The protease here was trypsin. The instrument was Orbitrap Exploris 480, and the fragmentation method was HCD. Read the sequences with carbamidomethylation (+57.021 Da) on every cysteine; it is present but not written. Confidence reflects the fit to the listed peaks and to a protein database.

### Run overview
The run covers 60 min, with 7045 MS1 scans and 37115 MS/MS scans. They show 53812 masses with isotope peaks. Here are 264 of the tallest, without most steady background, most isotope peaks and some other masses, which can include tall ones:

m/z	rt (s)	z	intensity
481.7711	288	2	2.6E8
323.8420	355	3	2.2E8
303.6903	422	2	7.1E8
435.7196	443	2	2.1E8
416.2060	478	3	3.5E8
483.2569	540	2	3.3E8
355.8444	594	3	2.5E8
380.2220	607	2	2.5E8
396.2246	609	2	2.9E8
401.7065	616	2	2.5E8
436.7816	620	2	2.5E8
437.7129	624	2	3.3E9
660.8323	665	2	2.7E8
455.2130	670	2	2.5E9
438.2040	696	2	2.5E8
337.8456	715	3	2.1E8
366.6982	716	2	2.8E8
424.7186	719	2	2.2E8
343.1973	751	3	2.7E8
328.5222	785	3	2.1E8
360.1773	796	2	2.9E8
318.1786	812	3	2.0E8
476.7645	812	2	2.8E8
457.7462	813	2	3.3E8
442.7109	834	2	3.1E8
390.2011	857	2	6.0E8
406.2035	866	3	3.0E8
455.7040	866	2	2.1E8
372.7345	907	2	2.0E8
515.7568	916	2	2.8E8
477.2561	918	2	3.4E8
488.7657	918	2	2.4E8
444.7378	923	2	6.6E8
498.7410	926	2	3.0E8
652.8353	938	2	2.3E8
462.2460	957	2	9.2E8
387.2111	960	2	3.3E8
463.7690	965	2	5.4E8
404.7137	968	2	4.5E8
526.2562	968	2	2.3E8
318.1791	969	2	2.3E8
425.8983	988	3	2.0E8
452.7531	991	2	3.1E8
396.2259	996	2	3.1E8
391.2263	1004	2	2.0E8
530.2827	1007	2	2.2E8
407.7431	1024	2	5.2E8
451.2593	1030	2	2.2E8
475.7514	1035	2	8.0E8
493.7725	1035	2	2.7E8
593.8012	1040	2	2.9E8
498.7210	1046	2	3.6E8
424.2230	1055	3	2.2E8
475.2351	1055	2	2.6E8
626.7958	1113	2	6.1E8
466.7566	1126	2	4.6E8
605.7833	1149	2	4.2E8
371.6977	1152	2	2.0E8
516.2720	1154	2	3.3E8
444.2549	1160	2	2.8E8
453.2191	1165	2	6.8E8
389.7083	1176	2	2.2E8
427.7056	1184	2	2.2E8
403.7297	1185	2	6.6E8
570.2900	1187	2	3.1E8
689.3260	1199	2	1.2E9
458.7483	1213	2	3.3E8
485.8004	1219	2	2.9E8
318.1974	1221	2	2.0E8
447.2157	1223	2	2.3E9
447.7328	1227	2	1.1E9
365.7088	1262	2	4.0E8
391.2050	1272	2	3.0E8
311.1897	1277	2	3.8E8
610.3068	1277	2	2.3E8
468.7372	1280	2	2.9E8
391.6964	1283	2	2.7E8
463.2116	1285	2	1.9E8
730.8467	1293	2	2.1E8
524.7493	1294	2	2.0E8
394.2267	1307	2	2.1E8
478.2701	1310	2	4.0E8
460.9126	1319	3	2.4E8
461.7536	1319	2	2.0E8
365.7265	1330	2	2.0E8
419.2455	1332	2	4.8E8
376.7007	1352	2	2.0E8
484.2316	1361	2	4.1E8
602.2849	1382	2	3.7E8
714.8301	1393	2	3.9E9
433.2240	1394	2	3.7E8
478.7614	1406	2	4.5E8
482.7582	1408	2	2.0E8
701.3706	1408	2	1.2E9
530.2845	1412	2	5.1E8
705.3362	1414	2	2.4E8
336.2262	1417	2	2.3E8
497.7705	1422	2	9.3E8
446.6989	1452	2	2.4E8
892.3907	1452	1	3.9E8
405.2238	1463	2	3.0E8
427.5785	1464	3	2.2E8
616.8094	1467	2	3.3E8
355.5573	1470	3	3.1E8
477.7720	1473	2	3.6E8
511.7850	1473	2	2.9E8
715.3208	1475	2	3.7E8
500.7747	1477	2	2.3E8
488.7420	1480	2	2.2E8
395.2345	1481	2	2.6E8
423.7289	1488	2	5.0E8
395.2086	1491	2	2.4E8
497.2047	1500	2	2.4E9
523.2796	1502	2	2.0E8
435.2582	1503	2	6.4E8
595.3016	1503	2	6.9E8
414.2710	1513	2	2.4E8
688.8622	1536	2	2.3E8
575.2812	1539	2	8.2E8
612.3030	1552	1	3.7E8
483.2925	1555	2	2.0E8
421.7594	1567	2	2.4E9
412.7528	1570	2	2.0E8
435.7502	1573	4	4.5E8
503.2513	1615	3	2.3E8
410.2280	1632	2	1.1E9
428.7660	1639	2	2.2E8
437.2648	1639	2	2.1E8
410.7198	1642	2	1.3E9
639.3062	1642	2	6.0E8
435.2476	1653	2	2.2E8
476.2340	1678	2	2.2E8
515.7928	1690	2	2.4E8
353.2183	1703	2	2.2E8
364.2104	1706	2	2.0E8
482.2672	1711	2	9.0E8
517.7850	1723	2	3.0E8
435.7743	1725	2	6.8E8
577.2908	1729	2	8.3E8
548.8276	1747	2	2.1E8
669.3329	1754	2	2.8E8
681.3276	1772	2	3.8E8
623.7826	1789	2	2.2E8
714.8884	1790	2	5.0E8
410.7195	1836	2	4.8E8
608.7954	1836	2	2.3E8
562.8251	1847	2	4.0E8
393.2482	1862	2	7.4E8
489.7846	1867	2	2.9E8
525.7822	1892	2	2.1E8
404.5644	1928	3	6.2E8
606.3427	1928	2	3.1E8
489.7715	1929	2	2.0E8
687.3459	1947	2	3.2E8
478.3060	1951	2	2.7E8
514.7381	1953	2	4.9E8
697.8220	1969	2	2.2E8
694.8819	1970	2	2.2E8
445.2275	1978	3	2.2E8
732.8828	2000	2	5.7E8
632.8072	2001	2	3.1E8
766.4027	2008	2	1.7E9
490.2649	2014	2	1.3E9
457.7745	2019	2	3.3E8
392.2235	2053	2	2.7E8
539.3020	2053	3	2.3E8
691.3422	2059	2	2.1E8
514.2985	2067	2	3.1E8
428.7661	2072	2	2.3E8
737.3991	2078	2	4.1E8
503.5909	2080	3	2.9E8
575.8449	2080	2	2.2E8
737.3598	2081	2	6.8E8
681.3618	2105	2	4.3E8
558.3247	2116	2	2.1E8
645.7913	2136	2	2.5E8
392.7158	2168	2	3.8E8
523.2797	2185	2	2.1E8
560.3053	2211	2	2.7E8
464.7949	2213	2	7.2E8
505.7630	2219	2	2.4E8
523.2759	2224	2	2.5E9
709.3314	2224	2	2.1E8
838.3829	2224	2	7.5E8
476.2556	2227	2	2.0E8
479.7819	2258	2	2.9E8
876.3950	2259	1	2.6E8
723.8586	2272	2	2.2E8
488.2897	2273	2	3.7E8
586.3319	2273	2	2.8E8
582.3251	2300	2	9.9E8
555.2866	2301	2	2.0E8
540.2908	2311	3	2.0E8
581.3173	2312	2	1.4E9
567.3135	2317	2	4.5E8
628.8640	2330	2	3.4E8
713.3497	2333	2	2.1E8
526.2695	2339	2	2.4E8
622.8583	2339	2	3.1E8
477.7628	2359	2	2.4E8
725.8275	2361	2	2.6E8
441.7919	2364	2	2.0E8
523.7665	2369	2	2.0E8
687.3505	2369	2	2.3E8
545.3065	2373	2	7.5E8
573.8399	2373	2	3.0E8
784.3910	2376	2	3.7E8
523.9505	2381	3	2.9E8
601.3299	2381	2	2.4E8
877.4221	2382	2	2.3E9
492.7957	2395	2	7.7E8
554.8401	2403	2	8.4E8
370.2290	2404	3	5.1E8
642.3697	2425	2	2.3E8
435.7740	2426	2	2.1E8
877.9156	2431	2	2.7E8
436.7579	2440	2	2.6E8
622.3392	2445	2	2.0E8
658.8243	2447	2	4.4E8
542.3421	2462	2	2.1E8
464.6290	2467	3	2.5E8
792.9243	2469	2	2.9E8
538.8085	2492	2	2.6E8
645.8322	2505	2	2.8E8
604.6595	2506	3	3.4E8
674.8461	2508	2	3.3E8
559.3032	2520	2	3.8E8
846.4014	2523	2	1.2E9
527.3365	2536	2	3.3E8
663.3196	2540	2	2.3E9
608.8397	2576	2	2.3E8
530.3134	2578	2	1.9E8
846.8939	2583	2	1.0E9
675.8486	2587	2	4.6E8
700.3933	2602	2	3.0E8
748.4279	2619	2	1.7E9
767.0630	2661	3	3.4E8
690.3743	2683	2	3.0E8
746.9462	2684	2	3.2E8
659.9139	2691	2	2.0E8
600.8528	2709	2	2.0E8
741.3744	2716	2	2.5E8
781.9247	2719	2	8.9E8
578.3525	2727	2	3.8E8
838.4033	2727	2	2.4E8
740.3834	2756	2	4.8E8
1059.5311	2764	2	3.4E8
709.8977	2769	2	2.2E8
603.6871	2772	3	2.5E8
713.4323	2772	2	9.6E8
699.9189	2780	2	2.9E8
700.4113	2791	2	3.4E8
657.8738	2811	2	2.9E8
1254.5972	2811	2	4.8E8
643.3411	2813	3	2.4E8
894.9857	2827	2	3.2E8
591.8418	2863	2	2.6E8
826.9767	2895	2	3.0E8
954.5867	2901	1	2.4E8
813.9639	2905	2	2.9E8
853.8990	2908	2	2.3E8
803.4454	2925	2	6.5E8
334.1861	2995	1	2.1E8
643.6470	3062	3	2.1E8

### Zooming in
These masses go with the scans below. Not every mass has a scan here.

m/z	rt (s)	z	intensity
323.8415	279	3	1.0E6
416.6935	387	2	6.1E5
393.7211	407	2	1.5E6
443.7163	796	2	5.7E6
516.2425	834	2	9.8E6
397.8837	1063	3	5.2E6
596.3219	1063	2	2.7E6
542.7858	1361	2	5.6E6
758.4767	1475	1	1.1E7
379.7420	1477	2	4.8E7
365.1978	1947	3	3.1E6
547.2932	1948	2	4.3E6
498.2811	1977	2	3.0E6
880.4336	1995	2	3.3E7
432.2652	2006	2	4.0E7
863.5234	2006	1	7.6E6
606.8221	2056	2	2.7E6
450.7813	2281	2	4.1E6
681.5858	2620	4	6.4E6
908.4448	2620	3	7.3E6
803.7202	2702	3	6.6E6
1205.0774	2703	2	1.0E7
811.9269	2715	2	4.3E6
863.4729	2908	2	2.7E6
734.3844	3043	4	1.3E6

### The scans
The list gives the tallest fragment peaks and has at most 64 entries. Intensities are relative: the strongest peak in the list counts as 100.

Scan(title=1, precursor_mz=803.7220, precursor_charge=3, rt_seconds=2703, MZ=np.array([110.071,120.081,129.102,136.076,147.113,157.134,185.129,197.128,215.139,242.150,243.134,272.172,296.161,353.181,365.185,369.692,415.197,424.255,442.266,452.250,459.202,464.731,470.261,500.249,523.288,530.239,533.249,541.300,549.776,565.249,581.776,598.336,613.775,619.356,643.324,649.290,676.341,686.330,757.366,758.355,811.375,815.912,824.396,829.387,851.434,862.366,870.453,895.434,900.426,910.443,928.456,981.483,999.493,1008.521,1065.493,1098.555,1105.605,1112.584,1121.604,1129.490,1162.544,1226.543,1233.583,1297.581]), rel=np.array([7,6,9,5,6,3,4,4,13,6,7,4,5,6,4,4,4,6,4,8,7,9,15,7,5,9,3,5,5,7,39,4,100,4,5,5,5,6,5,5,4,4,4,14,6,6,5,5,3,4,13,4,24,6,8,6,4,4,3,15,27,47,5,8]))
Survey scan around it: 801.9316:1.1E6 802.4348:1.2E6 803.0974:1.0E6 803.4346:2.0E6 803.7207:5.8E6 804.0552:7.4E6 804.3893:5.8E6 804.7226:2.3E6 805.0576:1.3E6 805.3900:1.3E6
ID: ELAGVAGCAVAIAPPEM[Oxidation]YIDM[Oxidation]AK [99%]
Matched peaks:
613.775: y10²⁺
1226.543: y10
581.776: y10-CH4SO²⁺
1162.544: y10-CH4SO
999.493: b11
470.261: b5
1129.490: y9
829.387: b9
928.456: b10
215.139: a2
129.102: y1-H2O
1065.493: y9-CH4SO
1297.581: y11
452.250: b5-H2O
243.134: b2
565.249: y9²⁺
242.150: int. LAG
147.113: y1
353.181: b4-H2O
1233.583: y11-CH4SO
136.076: immonium Y
758.355: b8
523.288: b6-H2O
541.300: b6
649.290: y11²⁺
296.161: b3-H2O
910.443: b10-H2O
1112.584: b12
442.266: a5
185.129: int. LA
365.185: y3
811.375: b9-H2O
981.483: b11-H2O
533.249: y9-CH4SO²⁺
157.134: int. LA-CO

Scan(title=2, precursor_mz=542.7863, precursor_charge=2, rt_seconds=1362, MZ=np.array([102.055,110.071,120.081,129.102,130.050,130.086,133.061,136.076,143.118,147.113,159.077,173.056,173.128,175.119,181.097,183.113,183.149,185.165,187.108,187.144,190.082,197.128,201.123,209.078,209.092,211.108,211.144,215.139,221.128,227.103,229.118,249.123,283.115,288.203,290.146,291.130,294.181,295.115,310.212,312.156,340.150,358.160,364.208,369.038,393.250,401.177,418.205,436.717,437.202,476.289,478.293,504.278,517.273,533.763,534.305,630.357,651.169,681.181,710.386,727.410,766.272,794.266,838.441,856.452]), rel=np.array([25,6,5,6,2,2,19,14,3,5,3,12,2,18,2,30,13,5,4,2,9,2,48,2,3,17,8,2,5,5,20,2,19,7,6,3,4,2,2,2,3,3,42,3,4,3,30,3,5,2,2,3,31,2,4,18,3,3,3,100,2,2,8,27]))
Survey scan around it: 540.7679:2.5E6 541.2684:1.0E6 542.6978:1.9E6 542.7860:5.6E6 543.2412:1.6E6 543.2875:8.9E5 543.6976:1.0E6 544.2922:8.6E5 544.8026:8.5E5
ID: EVEPLVQDR [99%]
Matched peaks:
727.410: y6
201.123: a2
364.208: y6²⁺
517.273: y4
418.205: y3
856.452: y7
102.055: a1
229.118: b2
175.119: y1
630.357: y5
211.108: b2-H2O
183.149: int. PL-CO
211.144: int. PL
838.441: y7-H2O
290.146: y2
437.202: b4-H2O
227.103: int. EP
209.092: int. EP-H2O
340.150: b3-H2O
358.160: b3
401.177: y3-NH3
710.386: y6-NH3
310.212: int. PLV

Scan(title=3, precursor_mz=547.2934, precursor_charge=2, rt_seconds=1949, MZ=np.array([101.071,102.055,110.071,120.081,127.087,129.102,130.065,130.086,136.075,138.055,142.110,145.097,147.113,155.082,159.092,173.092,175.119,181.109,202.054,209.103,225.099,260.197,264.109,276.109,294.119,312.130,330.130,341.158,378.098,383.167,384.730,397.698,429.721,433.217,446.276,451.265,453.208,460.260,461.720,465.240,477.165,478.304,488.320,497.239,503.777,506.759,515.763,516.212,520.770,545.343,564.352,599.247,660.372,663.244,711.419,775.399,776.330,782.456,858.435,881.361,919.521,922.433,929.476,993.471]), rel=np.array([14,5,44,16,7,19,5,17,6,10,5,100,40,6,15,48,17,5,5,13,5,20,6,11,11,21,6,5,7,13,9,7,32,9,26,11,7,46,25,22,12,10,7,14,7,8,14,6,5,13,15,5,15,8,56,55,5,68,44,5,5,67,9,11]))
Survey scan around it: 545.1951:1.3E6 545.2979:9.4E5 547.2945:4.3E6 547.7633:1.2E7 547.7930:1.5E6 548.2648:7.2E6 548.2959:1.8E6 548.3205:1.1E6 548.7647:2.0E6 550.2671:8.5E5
ID: SSHAFIYLR [99%]
Matched peaks:
782.456: y6
711.419: y5
460.260: y7²⁺
110.071: immonium H
312.130: b3
175.119: y1
120.081: immonium F
564.352: y4
383.167: b4
451.265: y3
294.119: b3-H2O
503.777: y8²⁺
136.075: immonium Y
919.521: y7
Likely interfering peptide: TAM[Oxidation]DDVWLK [z=2] - y1 147.113, b2 173.092, y2 260.197, y3 446.276, y4 545.343, y5 660.372, y6 775.399, y7 922.433, y8 993.471

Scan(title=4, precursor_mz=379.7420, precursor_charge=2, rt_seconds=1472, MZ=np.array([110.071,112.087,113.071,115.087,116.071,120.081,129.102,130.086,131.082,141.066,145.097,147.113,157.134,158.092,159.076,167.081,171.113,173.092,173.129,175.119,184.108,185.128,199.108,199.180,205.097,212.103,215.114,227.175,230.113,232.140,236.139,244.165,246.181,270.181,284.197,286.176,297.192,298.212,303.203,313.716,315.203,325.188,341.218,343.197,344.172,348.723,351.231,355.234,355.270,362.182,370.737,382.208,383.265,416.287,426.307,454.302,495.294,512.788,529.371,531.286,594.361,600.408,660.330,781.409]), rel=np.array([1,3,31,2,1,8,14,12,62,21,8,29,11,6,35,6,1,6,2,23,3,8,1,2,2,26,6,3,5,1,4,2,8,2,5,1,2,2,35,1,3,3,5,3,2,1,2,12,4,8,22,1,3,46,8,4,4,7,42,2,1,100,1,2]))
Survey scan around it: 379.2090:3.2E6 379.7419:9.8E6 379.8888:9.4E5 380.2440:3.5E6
ID: GTALLGVK [99%]
Matched peaks:
600.408: y6
131.082: a2
416.287: y4
529.371: y5
303.203: y3
159.076: b2
147.113: y1
212.103: b3-H2O
370.737: prec-H2O²⁺
141.066: b2-H2O
129.102: y1-H2O
130.086: y1-NH3
355.234: int. ALLG
157.134: int. AL-CO
145.097: int. TA-CO
185.128: int. AL
246.181: y2
173.092: int. TA
230.113: b3
284.197: int. LLG
495.294: b6-H2O
315.203: a4
325.188: b4-H2O
227.175: int. LL
343.197: b4
383.265: int. LLGV
298.212: int. ALL
199.180: int. LL-CO
351.231: y7²⁺
270.181: int. LGV
171.113: int. LG
286.176: y3-NH3
594.361: b7-H2O

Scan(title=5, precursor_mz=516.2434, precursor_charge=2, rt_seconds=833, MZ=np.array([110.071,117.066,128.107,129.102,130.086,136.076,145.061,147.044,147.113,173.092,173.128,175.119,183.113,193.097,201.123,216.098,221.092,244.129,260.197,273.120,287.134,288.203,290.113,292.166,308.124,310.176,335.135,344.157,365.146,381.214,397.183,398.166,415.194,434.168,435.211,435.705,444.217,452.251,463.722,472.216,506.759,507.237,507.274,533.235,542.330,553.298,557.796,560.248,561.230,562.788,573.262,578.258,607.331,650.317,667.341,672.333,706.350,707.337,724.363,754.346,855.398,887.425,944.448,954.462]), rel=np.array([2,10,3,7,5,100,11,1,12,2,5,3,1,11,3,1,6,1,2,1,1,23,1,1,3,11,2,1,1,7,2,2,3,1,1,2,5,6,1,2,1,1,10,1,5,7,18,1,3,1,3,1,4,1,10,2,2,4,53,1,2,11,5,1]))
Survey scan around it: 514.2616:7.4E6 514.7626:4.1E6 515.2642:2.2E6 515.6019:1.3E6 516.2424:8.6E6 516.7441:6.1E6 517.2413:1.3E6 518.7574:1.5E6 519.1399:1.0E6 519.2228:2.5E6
ID: SGYGNTAAYK [99%]
Matched peaks:
136.076: immonium Y
724.363: y7
147.113: y1
145.061: b2
193.097: int. GY-CO
887.425: y8
310.176: y2
667.341: y6
117.066: a2
129.102: y1-H2O
553.298: y5
381.214: y3
452.251: y4
221.092: int. GY
130.086: y1-NH3
444.217: y8²⁺
944.448: y9
707.337: y7-NH3
308.124: b3
706.350: y7-H2O
435.705: y8-NH3²⁺
173.092: int. TA
335.135: int. YGN
463.722: y9-H2O²⁺
287.134: int. NTA
290.113: b3-H2O
273.120: int. GNT
344.157: int. GNTA
507.237: prec-H2O²⁺
435.211: y8-H2O²⁺
292.166: y2-H2O
650.317: y6-NH3
216.098: int. NT
365.146: b4
244.129: int. TAA

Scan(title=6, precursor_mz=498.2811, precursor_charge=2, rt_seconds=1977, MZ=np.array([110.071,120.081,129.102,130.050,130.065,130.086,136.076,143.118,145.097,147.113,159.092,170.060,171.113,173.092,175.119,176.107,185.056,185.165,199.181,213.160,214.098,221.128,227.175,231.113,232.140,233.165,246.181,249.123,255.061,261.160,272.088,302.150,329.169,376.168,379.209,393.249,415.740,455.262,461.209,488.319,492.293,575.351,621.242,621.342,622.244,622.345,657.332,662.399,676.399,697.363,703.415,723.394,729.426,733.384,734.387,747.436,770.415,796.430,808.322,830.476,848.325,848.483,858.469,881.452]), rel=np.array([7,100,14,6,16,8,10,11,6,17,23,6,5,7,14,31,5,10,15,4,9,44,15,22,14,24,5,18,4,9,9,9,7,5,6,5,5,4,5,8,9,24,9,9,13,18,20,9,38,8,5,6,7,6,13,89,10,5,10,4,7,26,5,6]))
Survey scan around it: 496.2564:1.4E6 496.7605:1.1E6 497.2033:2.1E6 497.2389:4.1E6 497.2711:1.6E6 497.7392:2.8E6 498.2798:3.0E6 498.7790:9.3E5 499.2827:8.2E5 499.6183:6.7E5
ID: FTATSSLLR [99%]
Matched peaks:
120.081: immonium F
747.436: y7
221.128: a2
676.399: y6
848.483: y8
575.351: y5
231.113: b2-H2O
249.123: b2
199.181: int. LL-CO
227.175: int. LL
175.119: y1
302.150: b3-H2O
488.319: y4
729.426: y7-H2O
173.092: int. TA
145.097: int. TA-CO
415.740: y8-H2O²⁺
830.476: y8-H2O

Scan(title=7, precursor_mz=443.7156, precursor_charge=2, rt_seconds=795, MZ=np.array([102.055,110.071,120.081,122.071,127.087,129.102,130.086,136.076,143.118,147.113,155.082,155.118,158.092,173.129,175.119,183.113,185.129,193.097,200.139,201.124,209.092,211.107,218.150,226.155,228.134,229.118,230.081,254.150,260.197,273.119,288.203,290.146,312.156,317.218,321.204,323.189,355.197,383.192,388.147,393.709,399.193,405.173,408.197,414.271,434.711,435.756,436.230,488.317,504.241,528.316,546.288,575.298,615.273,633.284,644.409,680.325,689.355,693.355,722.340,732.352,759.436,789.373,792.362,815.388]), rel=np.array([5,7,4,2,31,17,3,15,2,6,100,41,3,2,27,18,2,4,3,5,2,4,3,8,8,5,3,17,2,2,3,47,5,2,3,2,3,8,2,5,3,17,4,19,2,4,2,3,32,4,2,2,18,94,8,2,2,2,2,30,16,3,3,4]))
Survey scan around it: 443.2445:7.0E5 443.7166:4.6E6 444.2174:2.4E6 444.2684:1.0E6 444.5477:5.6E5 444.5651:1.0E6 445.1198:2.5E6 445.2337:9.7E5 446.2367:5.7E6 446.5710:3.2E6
ID: [Delta:H(2)C(2)]-AGVEVDDR [85%]
Matched peaks:
155.082: b2
633.284: y5
290.146: y2
504.241: y4
127.087: a2
732.352: y6
175.119: y1
615.273: y5-H2O
254.150: b3
405.173: y3
226.155: a3
383.192: b4
229.118: int. VE
102.055: immonium E
201.124: int. VE-CO
211.107: int. VE-H2O
789.373: y7
355.197: a4
158.092: y1-NH3
273.119: y2-NH3
388.147: y3-NH3
434.711: prec-H2O²⁺

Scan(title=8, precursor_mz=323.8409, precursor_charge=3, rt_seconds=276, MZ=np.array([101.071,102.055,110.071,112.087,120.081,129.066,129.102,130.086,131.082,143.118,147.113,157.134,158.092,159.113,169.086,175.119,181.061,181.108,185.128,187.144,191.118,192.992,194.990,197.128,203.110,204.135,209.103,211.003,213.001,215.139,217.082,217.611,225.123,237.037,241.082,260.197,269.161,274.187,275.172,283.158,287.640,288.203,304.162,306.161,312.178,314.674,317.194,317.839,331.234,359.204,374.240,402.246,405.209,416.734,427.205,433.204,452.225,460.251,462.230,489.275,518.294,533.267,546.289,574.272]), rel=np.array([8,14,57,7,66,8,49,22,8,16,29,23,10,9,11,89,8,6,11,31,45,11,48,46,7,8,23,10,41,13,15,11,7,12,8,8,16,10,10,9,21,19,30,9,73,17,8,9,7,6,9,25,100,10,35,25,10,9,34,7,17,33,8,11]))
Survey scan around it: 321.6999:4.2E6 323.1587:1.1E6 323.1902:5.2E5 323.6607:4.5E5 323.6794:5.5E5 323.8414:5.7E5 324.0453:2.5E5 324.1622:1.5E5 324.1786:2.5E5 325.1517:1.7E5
ID: HADKLTER [85%]
Matched peaks:
405.209: y3
175.119: y1
110.071: immonium H
304.162: y2
209.103: b2
518.294: y4
102.055: immonium E
217.611: b4-H2O²⁺
158.092: y1-NH3
452.225: b4
416.734: y7²⁺
283.158: b5²⁺
317.839: prec-H2O³⁺
203.110: y3²⁺
112.087: immonium R-NH3
181.108: a2

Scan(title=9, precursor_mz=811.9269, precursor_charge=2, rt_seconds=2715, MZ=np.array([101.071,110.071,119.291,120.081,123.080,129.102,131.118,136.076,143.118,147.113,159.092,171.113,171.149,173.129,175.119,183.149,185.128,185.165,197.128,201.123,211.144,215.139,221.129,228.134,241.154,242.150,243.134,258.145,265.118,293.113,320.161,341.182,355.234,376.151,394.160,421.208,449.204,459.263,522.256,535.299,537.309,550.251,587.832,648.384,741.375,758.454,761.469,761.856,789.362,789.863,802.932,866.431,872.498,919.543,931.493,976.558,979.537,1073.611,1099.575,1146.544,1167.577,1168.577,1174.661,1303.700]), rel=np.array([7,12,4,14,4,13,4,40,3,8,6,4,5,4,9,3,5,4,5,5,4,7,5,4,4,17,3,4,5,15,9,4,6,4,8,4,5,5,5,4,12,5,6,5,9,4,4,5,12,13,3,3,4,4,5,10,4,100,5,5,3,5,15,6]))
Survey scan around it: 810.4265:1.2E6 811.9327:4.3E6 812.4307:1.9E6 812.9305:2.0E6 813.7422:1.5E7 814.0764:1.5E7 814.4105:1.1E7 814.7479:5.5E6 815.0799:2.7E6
ID: unknown

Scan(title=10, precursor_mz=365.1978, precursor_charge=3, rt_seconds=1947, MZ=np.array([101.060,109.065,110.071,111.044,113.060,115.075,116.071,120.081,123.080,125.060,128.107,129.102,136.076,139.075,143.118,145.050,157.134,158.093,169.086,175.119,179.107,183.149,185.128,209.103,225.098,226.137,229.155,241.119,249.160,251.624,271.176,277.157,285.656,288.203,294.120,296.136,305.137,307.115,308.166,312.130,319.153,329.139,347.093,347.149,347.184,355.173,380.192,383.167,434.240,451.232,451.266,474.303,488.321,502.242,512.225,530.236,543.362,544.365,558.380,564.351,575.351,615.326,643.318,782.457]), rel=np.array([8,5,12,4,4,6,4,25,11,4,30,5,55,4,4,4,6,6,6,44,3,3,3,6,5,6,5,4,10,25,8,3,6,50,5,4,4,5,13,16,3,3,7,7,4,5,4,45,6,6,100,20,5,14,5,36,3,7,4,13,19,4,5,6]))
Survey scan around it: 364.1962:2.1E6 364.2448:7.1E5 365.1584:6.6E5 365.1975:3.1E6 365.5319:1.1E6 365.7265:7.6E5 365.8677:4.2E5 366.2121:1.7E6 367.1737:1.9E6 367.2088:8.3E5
The same neutral mass as scan 3, at another charge and at about the same time. Shared peaks include scan 3's b3, b4, y1, y3, y4 and y6.
ID: SSHAFIYLR [99%]
Matched peaks:
451.266: y3
136.076: immonium Y
288.203: y2
383.167: b4
175.119: y1
530.236: b5
120.081: immonium F
312.130: b3
502.242: a5
564.351: y4
110.071: immonium H
249.160: int. IY-CO
271.176: y2-NH3
209.103: int. HA
451.232: b8-H2O²⁺
226.137: y3²⁺
434.240: y3-NH3
158.093: y1-NH3
782.457: y6
643.318: b6
225.098: int. SH
512.225: b5-H2O
294.120: b3-H2O
355.173: a4
615.326: a6
296.136: int. SHA
277.157: int. IY

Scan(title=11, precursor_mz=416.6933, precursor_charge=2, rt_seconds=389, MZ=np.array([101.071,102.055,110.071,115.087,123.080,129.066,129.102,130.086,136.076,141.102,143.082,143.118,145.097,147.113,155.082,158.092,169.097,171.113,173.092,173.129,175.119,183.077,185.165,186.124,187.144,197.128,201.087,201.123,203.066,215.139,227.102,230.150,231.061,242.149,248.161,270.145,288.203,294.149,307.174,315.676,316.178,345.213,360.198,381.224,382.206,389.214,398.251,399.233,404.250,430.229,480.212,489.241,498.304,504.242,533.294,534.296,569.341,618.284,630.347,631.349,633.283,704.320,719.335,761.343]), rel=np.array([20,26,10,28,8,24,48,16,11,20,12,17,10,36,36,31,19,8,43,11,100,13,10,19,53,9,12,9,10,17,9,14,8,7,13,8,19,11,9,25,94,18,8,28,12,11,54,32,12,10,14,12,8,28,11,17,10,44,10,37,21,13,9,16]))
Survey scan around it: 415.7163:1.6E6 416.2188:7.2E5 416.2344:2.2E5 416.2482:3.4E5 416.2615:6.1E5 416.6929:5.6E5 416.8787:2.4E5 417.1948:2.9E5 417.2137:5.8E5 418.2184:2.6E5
ID: AGAEDVDR [99%]
Matched peaks:
175.119: y1
158.092: y1-NH3
504.242: y4
102.055: immonium E
129.066: b2
633.283: y5
101.071: a2
761.343: y7
704.320: y6
389.214: y3

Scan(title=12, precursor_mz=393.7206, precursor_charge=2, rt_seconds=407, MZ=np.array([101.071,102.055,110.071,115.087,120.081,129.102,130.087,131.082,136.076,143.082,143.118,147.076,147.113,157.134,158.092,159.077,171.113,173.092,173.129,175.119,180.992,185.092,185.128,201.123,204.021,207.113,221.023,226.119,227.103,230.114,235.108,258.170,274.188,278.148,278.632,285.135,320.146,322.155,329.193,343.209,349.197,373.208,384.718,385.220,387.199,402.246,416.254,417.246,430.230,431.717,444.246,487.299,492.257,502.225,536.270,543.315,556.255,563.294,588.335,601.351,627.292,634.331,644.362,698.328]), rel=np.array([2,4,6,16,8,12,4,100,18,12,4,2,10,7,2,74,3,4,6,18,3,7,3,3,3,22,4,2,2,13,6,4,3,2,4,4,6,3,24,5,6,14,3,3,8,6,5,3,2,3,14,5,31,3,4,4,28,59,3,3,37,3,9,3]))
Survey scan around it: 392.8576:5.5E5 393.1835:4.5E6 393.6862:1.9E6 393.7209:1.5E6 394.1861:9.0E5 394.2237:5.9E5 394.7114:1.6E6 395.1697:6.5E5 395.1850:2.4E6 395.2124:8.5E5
ID: AATVAPEK [90%]
Matched peaks:
115.087: a2
373.208: y3
444.246: y4
143.082: b2
129.102: y1-H2O
147.113: y1
644.362: y6
349.197: y7-H2O²⁺
543.315: y5
130.087: y1-NH3
102.055: immonium E
384.718: prec-H2O²⁺
226.119: b3-H2O

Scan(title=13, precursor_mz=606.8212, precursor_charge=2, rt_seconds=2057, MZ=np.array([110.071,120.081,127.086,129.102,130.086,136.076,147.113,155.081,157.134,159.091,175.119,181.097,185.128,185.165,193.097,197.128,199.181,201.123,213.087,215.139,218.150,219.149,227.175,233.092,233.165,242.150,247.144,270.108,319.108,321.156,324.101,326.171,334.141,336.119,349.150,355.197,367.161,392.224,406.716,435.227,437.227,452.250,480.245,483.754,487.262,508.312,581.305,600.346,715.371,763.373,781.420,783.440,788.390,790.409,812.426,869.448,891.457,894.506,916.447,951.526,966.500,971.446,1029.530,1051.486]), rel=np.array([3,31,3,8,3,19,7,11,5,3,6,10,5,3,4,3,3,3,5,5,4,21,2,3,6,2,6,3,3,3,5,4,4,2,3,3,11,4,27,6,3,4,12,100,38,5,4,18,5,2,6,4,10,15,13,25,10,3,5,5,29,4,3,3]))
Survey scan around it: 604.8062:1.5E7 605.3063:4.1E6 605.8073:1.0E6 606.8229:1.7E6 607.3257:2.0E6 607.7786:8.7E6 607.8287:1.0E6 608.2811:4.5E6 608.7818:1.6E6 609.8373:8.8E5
ID: FVPGPDLPTGGR [99%]
Matched peaks:
483.754: y10²⁺
487.262: y5
120.081: immonium F
966.500: y10
406.716: y8²⁺
869.448: y9
219.149: a2
600.346: y6
812.426: y8
480.245: int. PGPDL
155.081: int. PG
367.161: int. PGPD
175.119: y1
247.144: b2
435.227: y9²⁺
715.371: y7
213.087: int. PD
326.171: int. PDL
197.128: int. VP
270.108: int. GPD
127.086: int. PG-CO

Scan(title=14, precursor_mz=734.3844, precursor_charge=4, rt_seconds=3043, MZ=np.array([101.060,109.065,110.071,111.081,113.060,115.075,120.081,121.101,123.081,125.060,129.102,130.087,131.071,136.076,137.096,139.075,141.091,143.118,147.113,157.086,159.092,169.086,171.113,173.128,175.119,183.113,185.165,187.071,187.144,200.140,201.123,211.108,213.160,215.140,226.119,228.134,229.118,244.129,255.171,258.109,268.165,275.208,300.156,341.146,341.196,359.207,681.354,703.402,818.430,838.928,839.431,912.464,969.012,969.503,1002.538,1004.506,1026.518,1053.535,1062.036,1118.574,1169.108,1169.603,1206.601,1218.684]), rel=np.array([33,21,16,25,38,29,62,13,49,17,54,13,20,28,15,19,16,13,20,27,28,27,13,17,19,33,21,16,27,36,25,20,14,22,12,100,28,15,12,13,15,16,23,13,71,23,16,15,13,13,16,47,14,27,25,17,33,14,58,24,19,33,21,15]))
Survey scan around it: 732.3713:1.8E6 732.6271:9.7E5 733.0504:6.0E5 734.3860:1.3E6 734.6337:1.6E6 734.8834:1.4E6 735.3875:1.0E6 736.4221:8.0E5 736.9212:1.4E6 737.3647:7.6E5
ID: LNLDAATLADIFNDKITTWDDEAIKK [99%]
Matched peaks:
228.134: b2
120.081: immonium F
1062.036: y18²⁺
129.102: y1-H2O
912.464: y15²⁺
200.140: a2
1169.603: y20²⁺ M+1
1026.518: y17²⁺
159.092: immonium W
1118.574: y19²⁺
300.156: int. LDA
1206.601: y10
147.113: y1
211.108: b2-NH3
1169.108: y20²⁺
1004.506: y8
839.431: y14²⁺ M+1
275.208: y2
681.354: b7-H2O
244.129: int. AAT
703.402: y6
969.012: y16²⁺
130.087: y1-NH3
258.109: int. DAA
838.928: y14²⁺
818.430: y7
226.119: int. AAT-H2O

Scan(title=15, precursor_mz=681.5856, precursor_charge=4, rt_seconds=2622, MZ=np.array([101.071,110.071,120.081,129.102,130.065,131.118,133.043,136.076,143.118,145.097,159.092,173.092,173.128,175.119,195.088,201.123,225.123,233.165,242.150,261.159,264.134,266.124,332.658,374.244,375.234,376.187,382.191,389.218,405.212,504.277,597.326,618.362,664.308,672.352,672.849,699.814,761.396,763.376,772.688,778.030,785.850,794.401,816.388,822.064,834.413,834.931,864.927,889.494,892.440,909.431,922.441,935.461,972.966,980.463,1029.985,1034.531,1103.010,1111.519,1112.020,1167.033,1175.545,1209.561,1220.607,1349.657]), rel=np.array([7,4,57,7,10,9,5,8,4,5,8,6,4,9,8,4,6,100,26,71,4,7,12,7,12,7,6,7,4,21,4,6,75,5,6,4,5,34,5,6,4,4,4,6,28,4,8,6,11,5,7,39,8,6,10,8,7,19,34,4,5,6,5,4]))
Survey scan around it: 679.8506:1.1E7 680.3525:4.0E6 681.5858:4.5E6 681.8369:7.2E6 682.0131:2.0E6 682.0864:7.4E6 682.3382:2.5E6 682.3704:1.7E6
ID: IFIQYNTDGGHKEWVTAVCESIR [99%]
Matched peaks:
233.165: a2
664.308: y5
261.159: b2
120.081: immonium F
935.461: y8
763.376: y6
1112.020: y19²⁺ M+1
834.413: y7
242.150: int. IQ
504.277: y4
1111.519: y19²⁺
375.234: y3
332.658: y5²⁺
1029.985: y18²⁺
175.119: y1
972.966: y17²⁺
136.076: immonium Y
159.092: immonium W
1034.531: y9
195.088: int. GH
864.927: y15²⁺
101.071: immonium Q
1103.010: y19-NH3²⁺
922.441: y16²⁺
374.244: b3
389.218: int. FIQ
1209.561: b21-H2O²⁺
382.191: y6²⁺
173.092: int. TA
1220.607: y10
1175.545: y20²⁺
761.396: b6-H2O
133.043: immonium C(cam)
145.097: int. TA-CO
1167.033: y20-NH3²⁺
110.071: immonium H
1349.657: y11
201.123: int. VT
405.212: int. IQY
173.128: int. VT-CO

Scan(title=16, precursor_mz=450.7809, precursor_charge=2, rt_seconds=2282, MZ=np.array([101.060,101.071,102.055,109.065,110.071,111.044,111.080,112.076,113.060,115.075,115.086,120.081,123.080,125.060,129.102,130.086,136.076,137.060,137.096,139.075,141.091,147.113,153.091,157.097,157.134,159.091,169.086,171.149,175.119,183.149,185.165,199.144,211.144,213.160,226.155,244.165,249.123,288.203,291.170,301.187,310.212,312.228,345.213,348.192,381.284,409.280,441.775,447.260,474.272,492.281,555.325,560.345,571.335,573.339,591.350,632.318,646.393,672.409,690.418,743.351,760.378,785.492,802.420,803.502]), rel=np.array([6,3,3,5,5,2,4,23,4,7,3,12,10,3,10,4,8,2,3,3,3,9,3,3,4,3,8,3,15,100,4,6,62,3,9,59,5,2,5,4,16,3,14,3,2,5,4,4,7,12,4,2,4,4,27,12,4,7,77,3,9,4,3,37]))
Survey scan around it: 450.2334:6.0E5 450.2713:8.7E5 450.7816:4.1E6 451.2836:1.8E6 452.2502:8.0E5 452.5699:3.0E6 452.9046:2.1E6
ID: PLVVFTPK [99%]
Matched peaks:
183.149: a2
690.418: y6
211.144: b2
244.165: y2
803.502: y7
591.350: y5
310.212: b3
345.213: y3
492.281: y4
120.081: immonium F
129.102: y1-H2O
147.113: y1
226.155: y2-H2O
474.272: y4-H2O
672.409: y6-H2O
199.144: int. VV
409.280: b4
249.123: int. FT
447.260: int. VVFT
573.339: y5-H2O
185.165: int. LV-CO
785.492: y7-H2O
441.775: prec-H2O²⁺
130.086: y1-NH3
213.160: int. LV
348.192: int. VFT
171.149: int. VV-CO
312.228: int. LVV
381.284: a4

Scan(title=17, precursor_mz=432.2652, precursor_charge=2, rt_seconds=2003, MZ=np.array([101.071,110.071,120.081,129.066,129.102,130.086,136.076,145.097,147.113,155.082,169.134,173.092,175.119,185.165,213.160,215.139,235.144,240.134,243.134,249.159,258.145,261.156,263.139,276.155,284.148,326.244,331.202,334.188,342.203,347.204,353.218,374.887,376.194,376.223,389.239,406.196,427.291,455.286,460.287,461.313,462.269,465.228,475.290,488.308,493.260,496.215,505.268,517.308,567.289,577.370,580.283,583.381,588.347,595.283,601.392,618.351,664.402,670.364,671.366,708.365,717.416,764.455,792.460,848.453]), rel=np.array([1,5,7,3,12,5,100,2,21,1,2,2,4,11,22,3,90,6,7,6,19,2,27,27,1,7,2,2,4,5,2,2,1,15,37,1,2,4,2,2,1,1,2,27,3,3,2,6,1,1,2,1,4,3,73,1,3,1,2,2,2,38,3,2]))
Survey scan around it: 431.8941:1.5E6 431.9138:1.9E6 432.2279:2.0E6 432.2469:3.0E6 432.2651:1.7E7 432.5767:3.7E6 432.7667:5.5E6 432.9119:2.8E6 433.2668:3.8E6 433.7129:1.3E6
ID: VYLVIEK [99%]
Matched peaks:
136.076: immonium Y
235.144: a2
601.392: y5
764.455: y6
389.239: y3
263.139: b2
276.155: y2
488.308: y4
213.160: int. LV
147.113: y1
258.145: y2-H2O
376.223: b3
129.102: y1-H2O
185.165: int. LV-CO
326.244: int. LVI
243.134: int. IE
130.086: y1-NH3
455.286: int. LVIE
342.203: int. VIE
215.139: int. IE-CO
717.416: b6
475.290: b4
583.381: y5-H2O

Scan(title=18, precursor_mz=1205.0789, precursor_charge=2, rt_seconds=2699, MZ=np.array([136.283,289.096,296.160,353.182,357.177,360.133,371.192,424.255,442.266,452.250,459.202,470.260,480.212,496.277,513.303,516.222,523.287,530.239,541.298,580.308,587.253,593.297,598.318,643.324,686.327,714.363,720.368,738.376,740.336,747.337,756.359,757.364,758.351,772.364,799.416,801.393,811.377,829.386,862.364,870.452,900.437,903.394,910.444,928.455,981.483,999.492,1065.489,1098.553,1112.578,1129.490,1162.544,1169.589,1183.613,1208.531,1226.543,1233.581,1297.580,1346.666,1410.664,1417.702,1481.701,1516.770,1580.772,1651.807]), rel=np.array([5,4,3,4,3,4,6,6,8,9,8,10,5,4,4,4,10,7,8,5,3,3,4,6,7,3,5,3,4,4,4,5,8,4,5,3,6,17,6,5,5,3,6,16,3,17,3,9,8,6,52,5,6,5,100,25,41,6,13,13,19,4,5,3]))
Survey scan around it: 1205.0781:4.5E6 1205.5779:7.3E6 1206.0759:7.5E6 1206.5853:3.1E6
The same neutral mass as scan 1, in a different charge state and at about the same time. Recurring here: scan 1's b8, b9, b10, b11, b12, y9, y10 and y11.
ID: ELAGVAGCAVAIAPPEM[Oxidation]YIDM[Oxidation]AK [99%]
Matched peaks:
1226.543: y10
1162.544: y10-CH4SO
1297.580: y11
1233.581: y11-CH4SO
1481.701: y13
829.386: b9
999.492: b11
928.455: b10
1417.702: y13-CH4SO
1410.664: y12
523.287: b6-H2O
470.260: b5
452.250: b5-H2O
442.266: a5
758.351: b8
541.298: b6
1112.578: b12
1346.666: y12-CH4SO
910.444: b10-H2O
1183.613: b13
811.377: b9-H2O
371.192: b4
1129.490: y9
480.212: y4
1580.772: y14
580.308: b7-H2O
1208.531: y10-H2O
353.182: b4-H2O
360.133: int. AGCA
513.303: a6
740.336: b8-H2O
598.318: b7
289.096: int. AGC
747.337: int. PPEM[Oxidation]YI
1516.770: y14-CH4SO
756.359: y6
981.483: b11-H2O
1065.489: y9-CH4SO
296.160: b3-H2O
1651.807: y15
593.297: y5
801.393: a9
903.394: y7

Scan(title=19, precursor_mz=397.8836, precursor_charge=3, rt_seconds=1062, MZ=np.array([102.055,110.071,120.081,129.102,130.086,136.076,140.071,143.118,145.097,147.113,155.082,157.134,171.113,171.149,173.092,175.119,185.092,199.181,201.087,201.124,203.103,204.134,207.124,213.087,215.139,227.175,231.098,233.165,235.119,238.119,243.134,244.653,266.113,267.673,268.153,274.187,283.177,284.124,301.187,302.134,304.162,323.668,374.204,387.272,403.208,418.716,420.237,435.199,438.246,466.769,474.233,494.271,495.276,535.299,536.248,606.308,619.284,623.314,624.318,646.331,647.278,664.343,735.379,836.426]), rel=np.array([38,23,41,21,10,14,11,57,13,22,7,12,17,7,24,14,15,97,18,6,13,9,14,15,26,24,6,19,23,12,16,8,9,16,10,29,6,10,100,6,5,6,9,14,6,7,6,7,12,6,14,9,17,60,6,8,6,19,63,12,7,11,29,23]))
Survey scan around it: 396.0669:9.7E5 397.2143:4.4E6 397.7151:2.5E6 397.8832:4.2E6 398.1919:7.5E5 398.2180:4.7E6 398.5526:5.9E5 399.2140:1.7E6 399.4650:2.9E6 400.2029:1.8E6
ID: LLETAEPHPGK [99%]
Matched peaks:
301.187: y3
199.181: a2
535.299: y5
102.055: immonium E
735.379: y7
227.175: b2
836.426: y8
110.071: immonium H
147.113: y1
129.102: y1-H2O
474.233: y9-H2O²⁺
646.331: y6-H2O
438.246: y4
664.343: y6
268.153: y5²⁺
130.086: y1-NH3
284.124: int. ETA-H2O
204.134: y2
435.199: int. AEPH
418.716: y8²⁺
283.177: y3-H2O
302.134: int. ETA
323.668: y6-H2O²⁺
420.237: y4-H2O

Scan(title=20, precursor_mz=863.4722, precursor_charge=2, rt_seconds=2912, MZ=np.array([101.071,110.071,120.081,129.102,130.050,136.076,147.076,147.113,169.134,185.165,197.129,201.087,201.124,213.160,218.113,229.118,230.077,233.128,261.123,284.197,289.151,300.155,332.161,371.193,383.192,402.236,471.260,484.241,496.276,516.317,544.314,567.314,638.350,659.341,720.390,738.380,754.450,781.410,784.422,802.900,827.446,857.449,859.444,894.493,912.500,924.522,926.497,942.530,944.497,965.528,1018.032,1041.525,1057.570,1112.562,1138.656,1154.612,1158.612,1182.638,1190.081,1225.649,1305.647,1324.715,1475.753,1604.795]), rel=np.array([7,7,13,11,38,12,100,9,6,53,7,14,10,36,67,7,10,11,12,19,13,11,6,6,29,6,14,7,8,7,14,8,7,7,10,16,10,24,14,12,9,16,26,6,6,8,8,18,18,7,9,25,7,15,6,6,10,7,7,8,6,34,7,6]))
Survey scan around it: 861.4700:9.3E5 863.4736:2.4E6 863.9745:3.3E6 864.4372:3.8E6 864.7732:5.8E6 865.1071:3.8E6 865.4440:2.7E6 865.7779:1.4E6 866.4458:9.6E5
ID: VIAPYPLSTPVADIAAQ [99%]
Matched peaks:
147.076: y1
218.113: y2
185.165: a2
130.050: y1-NH3
213.160: b2
1324.715: b13
383.192: int. PVAD
284.197: b3
942.530: b9
784.422: y8
544.314: b5
201.087: y2-NH3
471.260: int. PYPL
289.151: y3
136.076: immonium Y
261.123: int. PY
300.155: int. ADI
233.128: int. PY-CO
754.450: b7
201.124: int. LS
924.522: b9-H2O
496.276: int. PLSTP
567.314: int. PVADIA
659.341: int. PYPLST
101.071: immonium Q
1182.638: y12
197.129: int. PV
229.118: int. DI
516.317: a5
332.161: int. APY
1138.656: b11
371.193: int. ADIA
169.134: int. PV-CO
402.236: y4

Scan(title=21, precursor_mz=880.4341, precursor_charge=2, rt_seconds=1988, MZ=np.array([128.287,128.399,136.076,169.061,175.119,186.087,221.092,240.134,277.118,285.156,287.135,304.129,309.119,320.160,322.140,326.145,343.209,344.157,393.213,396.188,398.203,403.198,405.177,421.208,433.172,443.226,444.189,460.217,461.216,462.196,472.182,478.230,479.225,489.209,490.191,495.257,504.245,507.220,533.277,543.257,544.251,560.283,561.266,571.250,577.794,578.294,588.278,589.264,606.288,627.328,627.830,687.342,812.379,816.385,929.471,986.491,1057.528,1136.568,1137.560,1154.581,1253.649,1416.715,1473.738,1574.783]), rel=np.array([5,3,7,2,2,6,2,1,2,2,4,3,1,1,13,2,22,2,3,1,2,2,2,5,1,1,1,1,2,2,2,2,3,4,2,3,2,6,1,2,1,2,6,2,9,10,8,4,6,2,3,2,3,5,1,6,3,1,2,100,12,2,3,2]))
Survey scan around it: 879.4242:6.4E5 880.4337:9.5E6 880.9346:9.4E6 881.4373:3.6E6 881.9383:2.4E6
ID: GQTGYVPAGIEQTDPAR [99%]
Matched peaks:
1154.581: y11
343.209: y3
322.140: int. TGY
1253.649: y12
578.294: a6
577.794: y11²⁺
588.278: b6-H2O
136.076: immonium Y
606.288: b6
186.087: b2
507.220: b5
986.491: y9
421.208: int. TGYV
816.385: y7
589.264: b6-NH3
489.209: b5-H2O
287.135: b3
479.225: a5
1473.738: y14
1057.528: y10
304.129: int. TGY-H2O
627.830: y12²⁺ M+1
627.328: y12²⁺
169.061: b2-NH3
687.342: y6
1574.783: y15
490.191: b5-NH3
326.145: b4-H2O
1416.715: y13
175.119: y1
221.092: int. GY
344.157: b4
1137.560: y11-NH3
320.160: int. GYV
1136.568: y11-H2O
929.471: y8

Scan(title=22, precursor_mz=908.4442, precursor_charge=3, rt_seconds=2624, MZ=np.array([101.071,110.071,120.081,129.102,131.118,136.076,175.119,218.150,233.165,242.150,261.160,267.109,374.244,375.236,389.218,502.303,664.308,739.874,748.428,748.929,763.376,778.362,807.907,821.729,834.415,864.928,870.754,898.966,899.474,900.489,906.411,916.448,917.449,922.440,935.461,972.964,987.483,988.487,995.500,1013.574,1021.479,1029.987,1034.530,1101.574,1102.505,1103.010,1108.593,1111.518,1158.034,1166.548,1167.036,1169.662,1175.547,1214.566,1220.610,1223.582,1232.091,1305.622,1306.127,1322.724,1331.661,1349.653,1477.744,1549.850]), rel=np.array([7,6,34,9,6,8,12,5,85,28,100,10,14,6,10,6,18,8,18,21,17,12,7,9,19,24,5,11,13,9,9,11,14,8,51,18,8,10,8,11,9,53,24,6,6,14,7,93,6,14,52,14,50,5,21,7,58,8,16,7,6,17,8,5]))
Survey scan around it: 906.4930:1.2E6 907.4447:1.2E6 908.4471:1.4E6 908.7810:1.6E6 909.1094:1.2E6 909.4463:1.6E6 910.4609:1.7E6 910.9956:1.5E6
The same neutral mass as scan 15, at another charge and at about the same time. Shared peaks include that scan's y10, y11, y15²⁺, y16²⁺, y17²⁺, y18²⁺, y19²⁺ and y20²⁺.
ID: IFIQYNTDGGHKEWVTAVCESIR [99%]
Matched peaks:
261.160: b2
1111.518: y19²⁺
233.165: a2
1232.091: y21²⁺
1029.987: y18²⁺
1167.036: y20-NH3²⁺
935.461: y8
1175.547: y20²⁺
120.081: immonium F
242.150: int. IQ
864.928: y15²⁺
1034.530: y9
1220.610: y10
834.415: y7
664.308: y5
972.964: y17²⁺
763.376: y6
1349.653: y11
1306.127: y22²⁺ M+1
917.449: y8-H2O
1166.548: b20-NH3²⁺
374.244: b3
1103.010: y19-NH3²⁺
175.119: y1
389.218: int. FIQ
821.729: y21³⁺
1021.479: y18-NH3²⁺
922.440: y16²⁺
1477.744: y12
1305.622: y22²⁺
136.076: immonium Y
101.071: immonium Q
1223.582: y21-NH3²⁺
807.907: y13²⁺
1102.505: y19-H2O²⁺
110.071: immonium H
502.303: b4
375.236: y3
870.754: y22³⁺

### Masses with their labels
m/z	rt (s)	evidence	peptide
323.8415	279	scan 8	HADKLTER
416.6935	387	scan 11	AGAEDVDR
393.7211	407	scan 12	AATVAPEK
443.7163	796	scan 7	[Delta:H(2)C(2)]-AGVEVDDR
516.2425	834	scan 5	SGYGNTAAYK
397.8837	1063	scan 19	LLETAEPHPGK
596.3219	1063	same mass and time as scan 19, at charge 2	LLETAEPHPGK
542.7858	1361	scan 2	EVEPLVQDR
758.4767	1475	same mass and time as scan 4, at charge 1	GTALLGVK
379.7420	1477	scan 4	GTALLGVK
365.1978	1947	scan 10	SSHAFIYLR
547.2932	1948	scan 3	SSHAFIYLR
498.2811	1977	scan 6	FTATSSLLR
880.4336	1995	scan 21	GQTGYVPAGIEQTDPAR
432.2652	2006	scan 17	VYLVIEK
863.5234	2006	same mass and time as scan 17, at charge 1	VYLVIEK
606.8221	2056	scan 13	FVPGPDLPTGGR
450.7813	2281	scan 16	PLVVFTPK
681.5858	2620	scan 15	IFIQYNTDGGHKEWVTAVCESIR
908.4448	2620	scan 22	IFIQYNTDGGHKEWVTAVCESIR
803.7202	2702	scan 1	ELAGVAGCAVAIAPPEM[Oxidation]YIDM[Oxidation]AK
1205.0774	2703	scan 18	ELAGVAGCAVAIAPPEM[Oxidation]YIDM[Oxidation]AK
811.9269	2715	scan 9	not assigned
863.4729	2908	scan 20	VIAPYPLSTPVADIAAQ
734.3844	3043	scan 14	LNLDAATLADIFNDKITTWDDEAIKK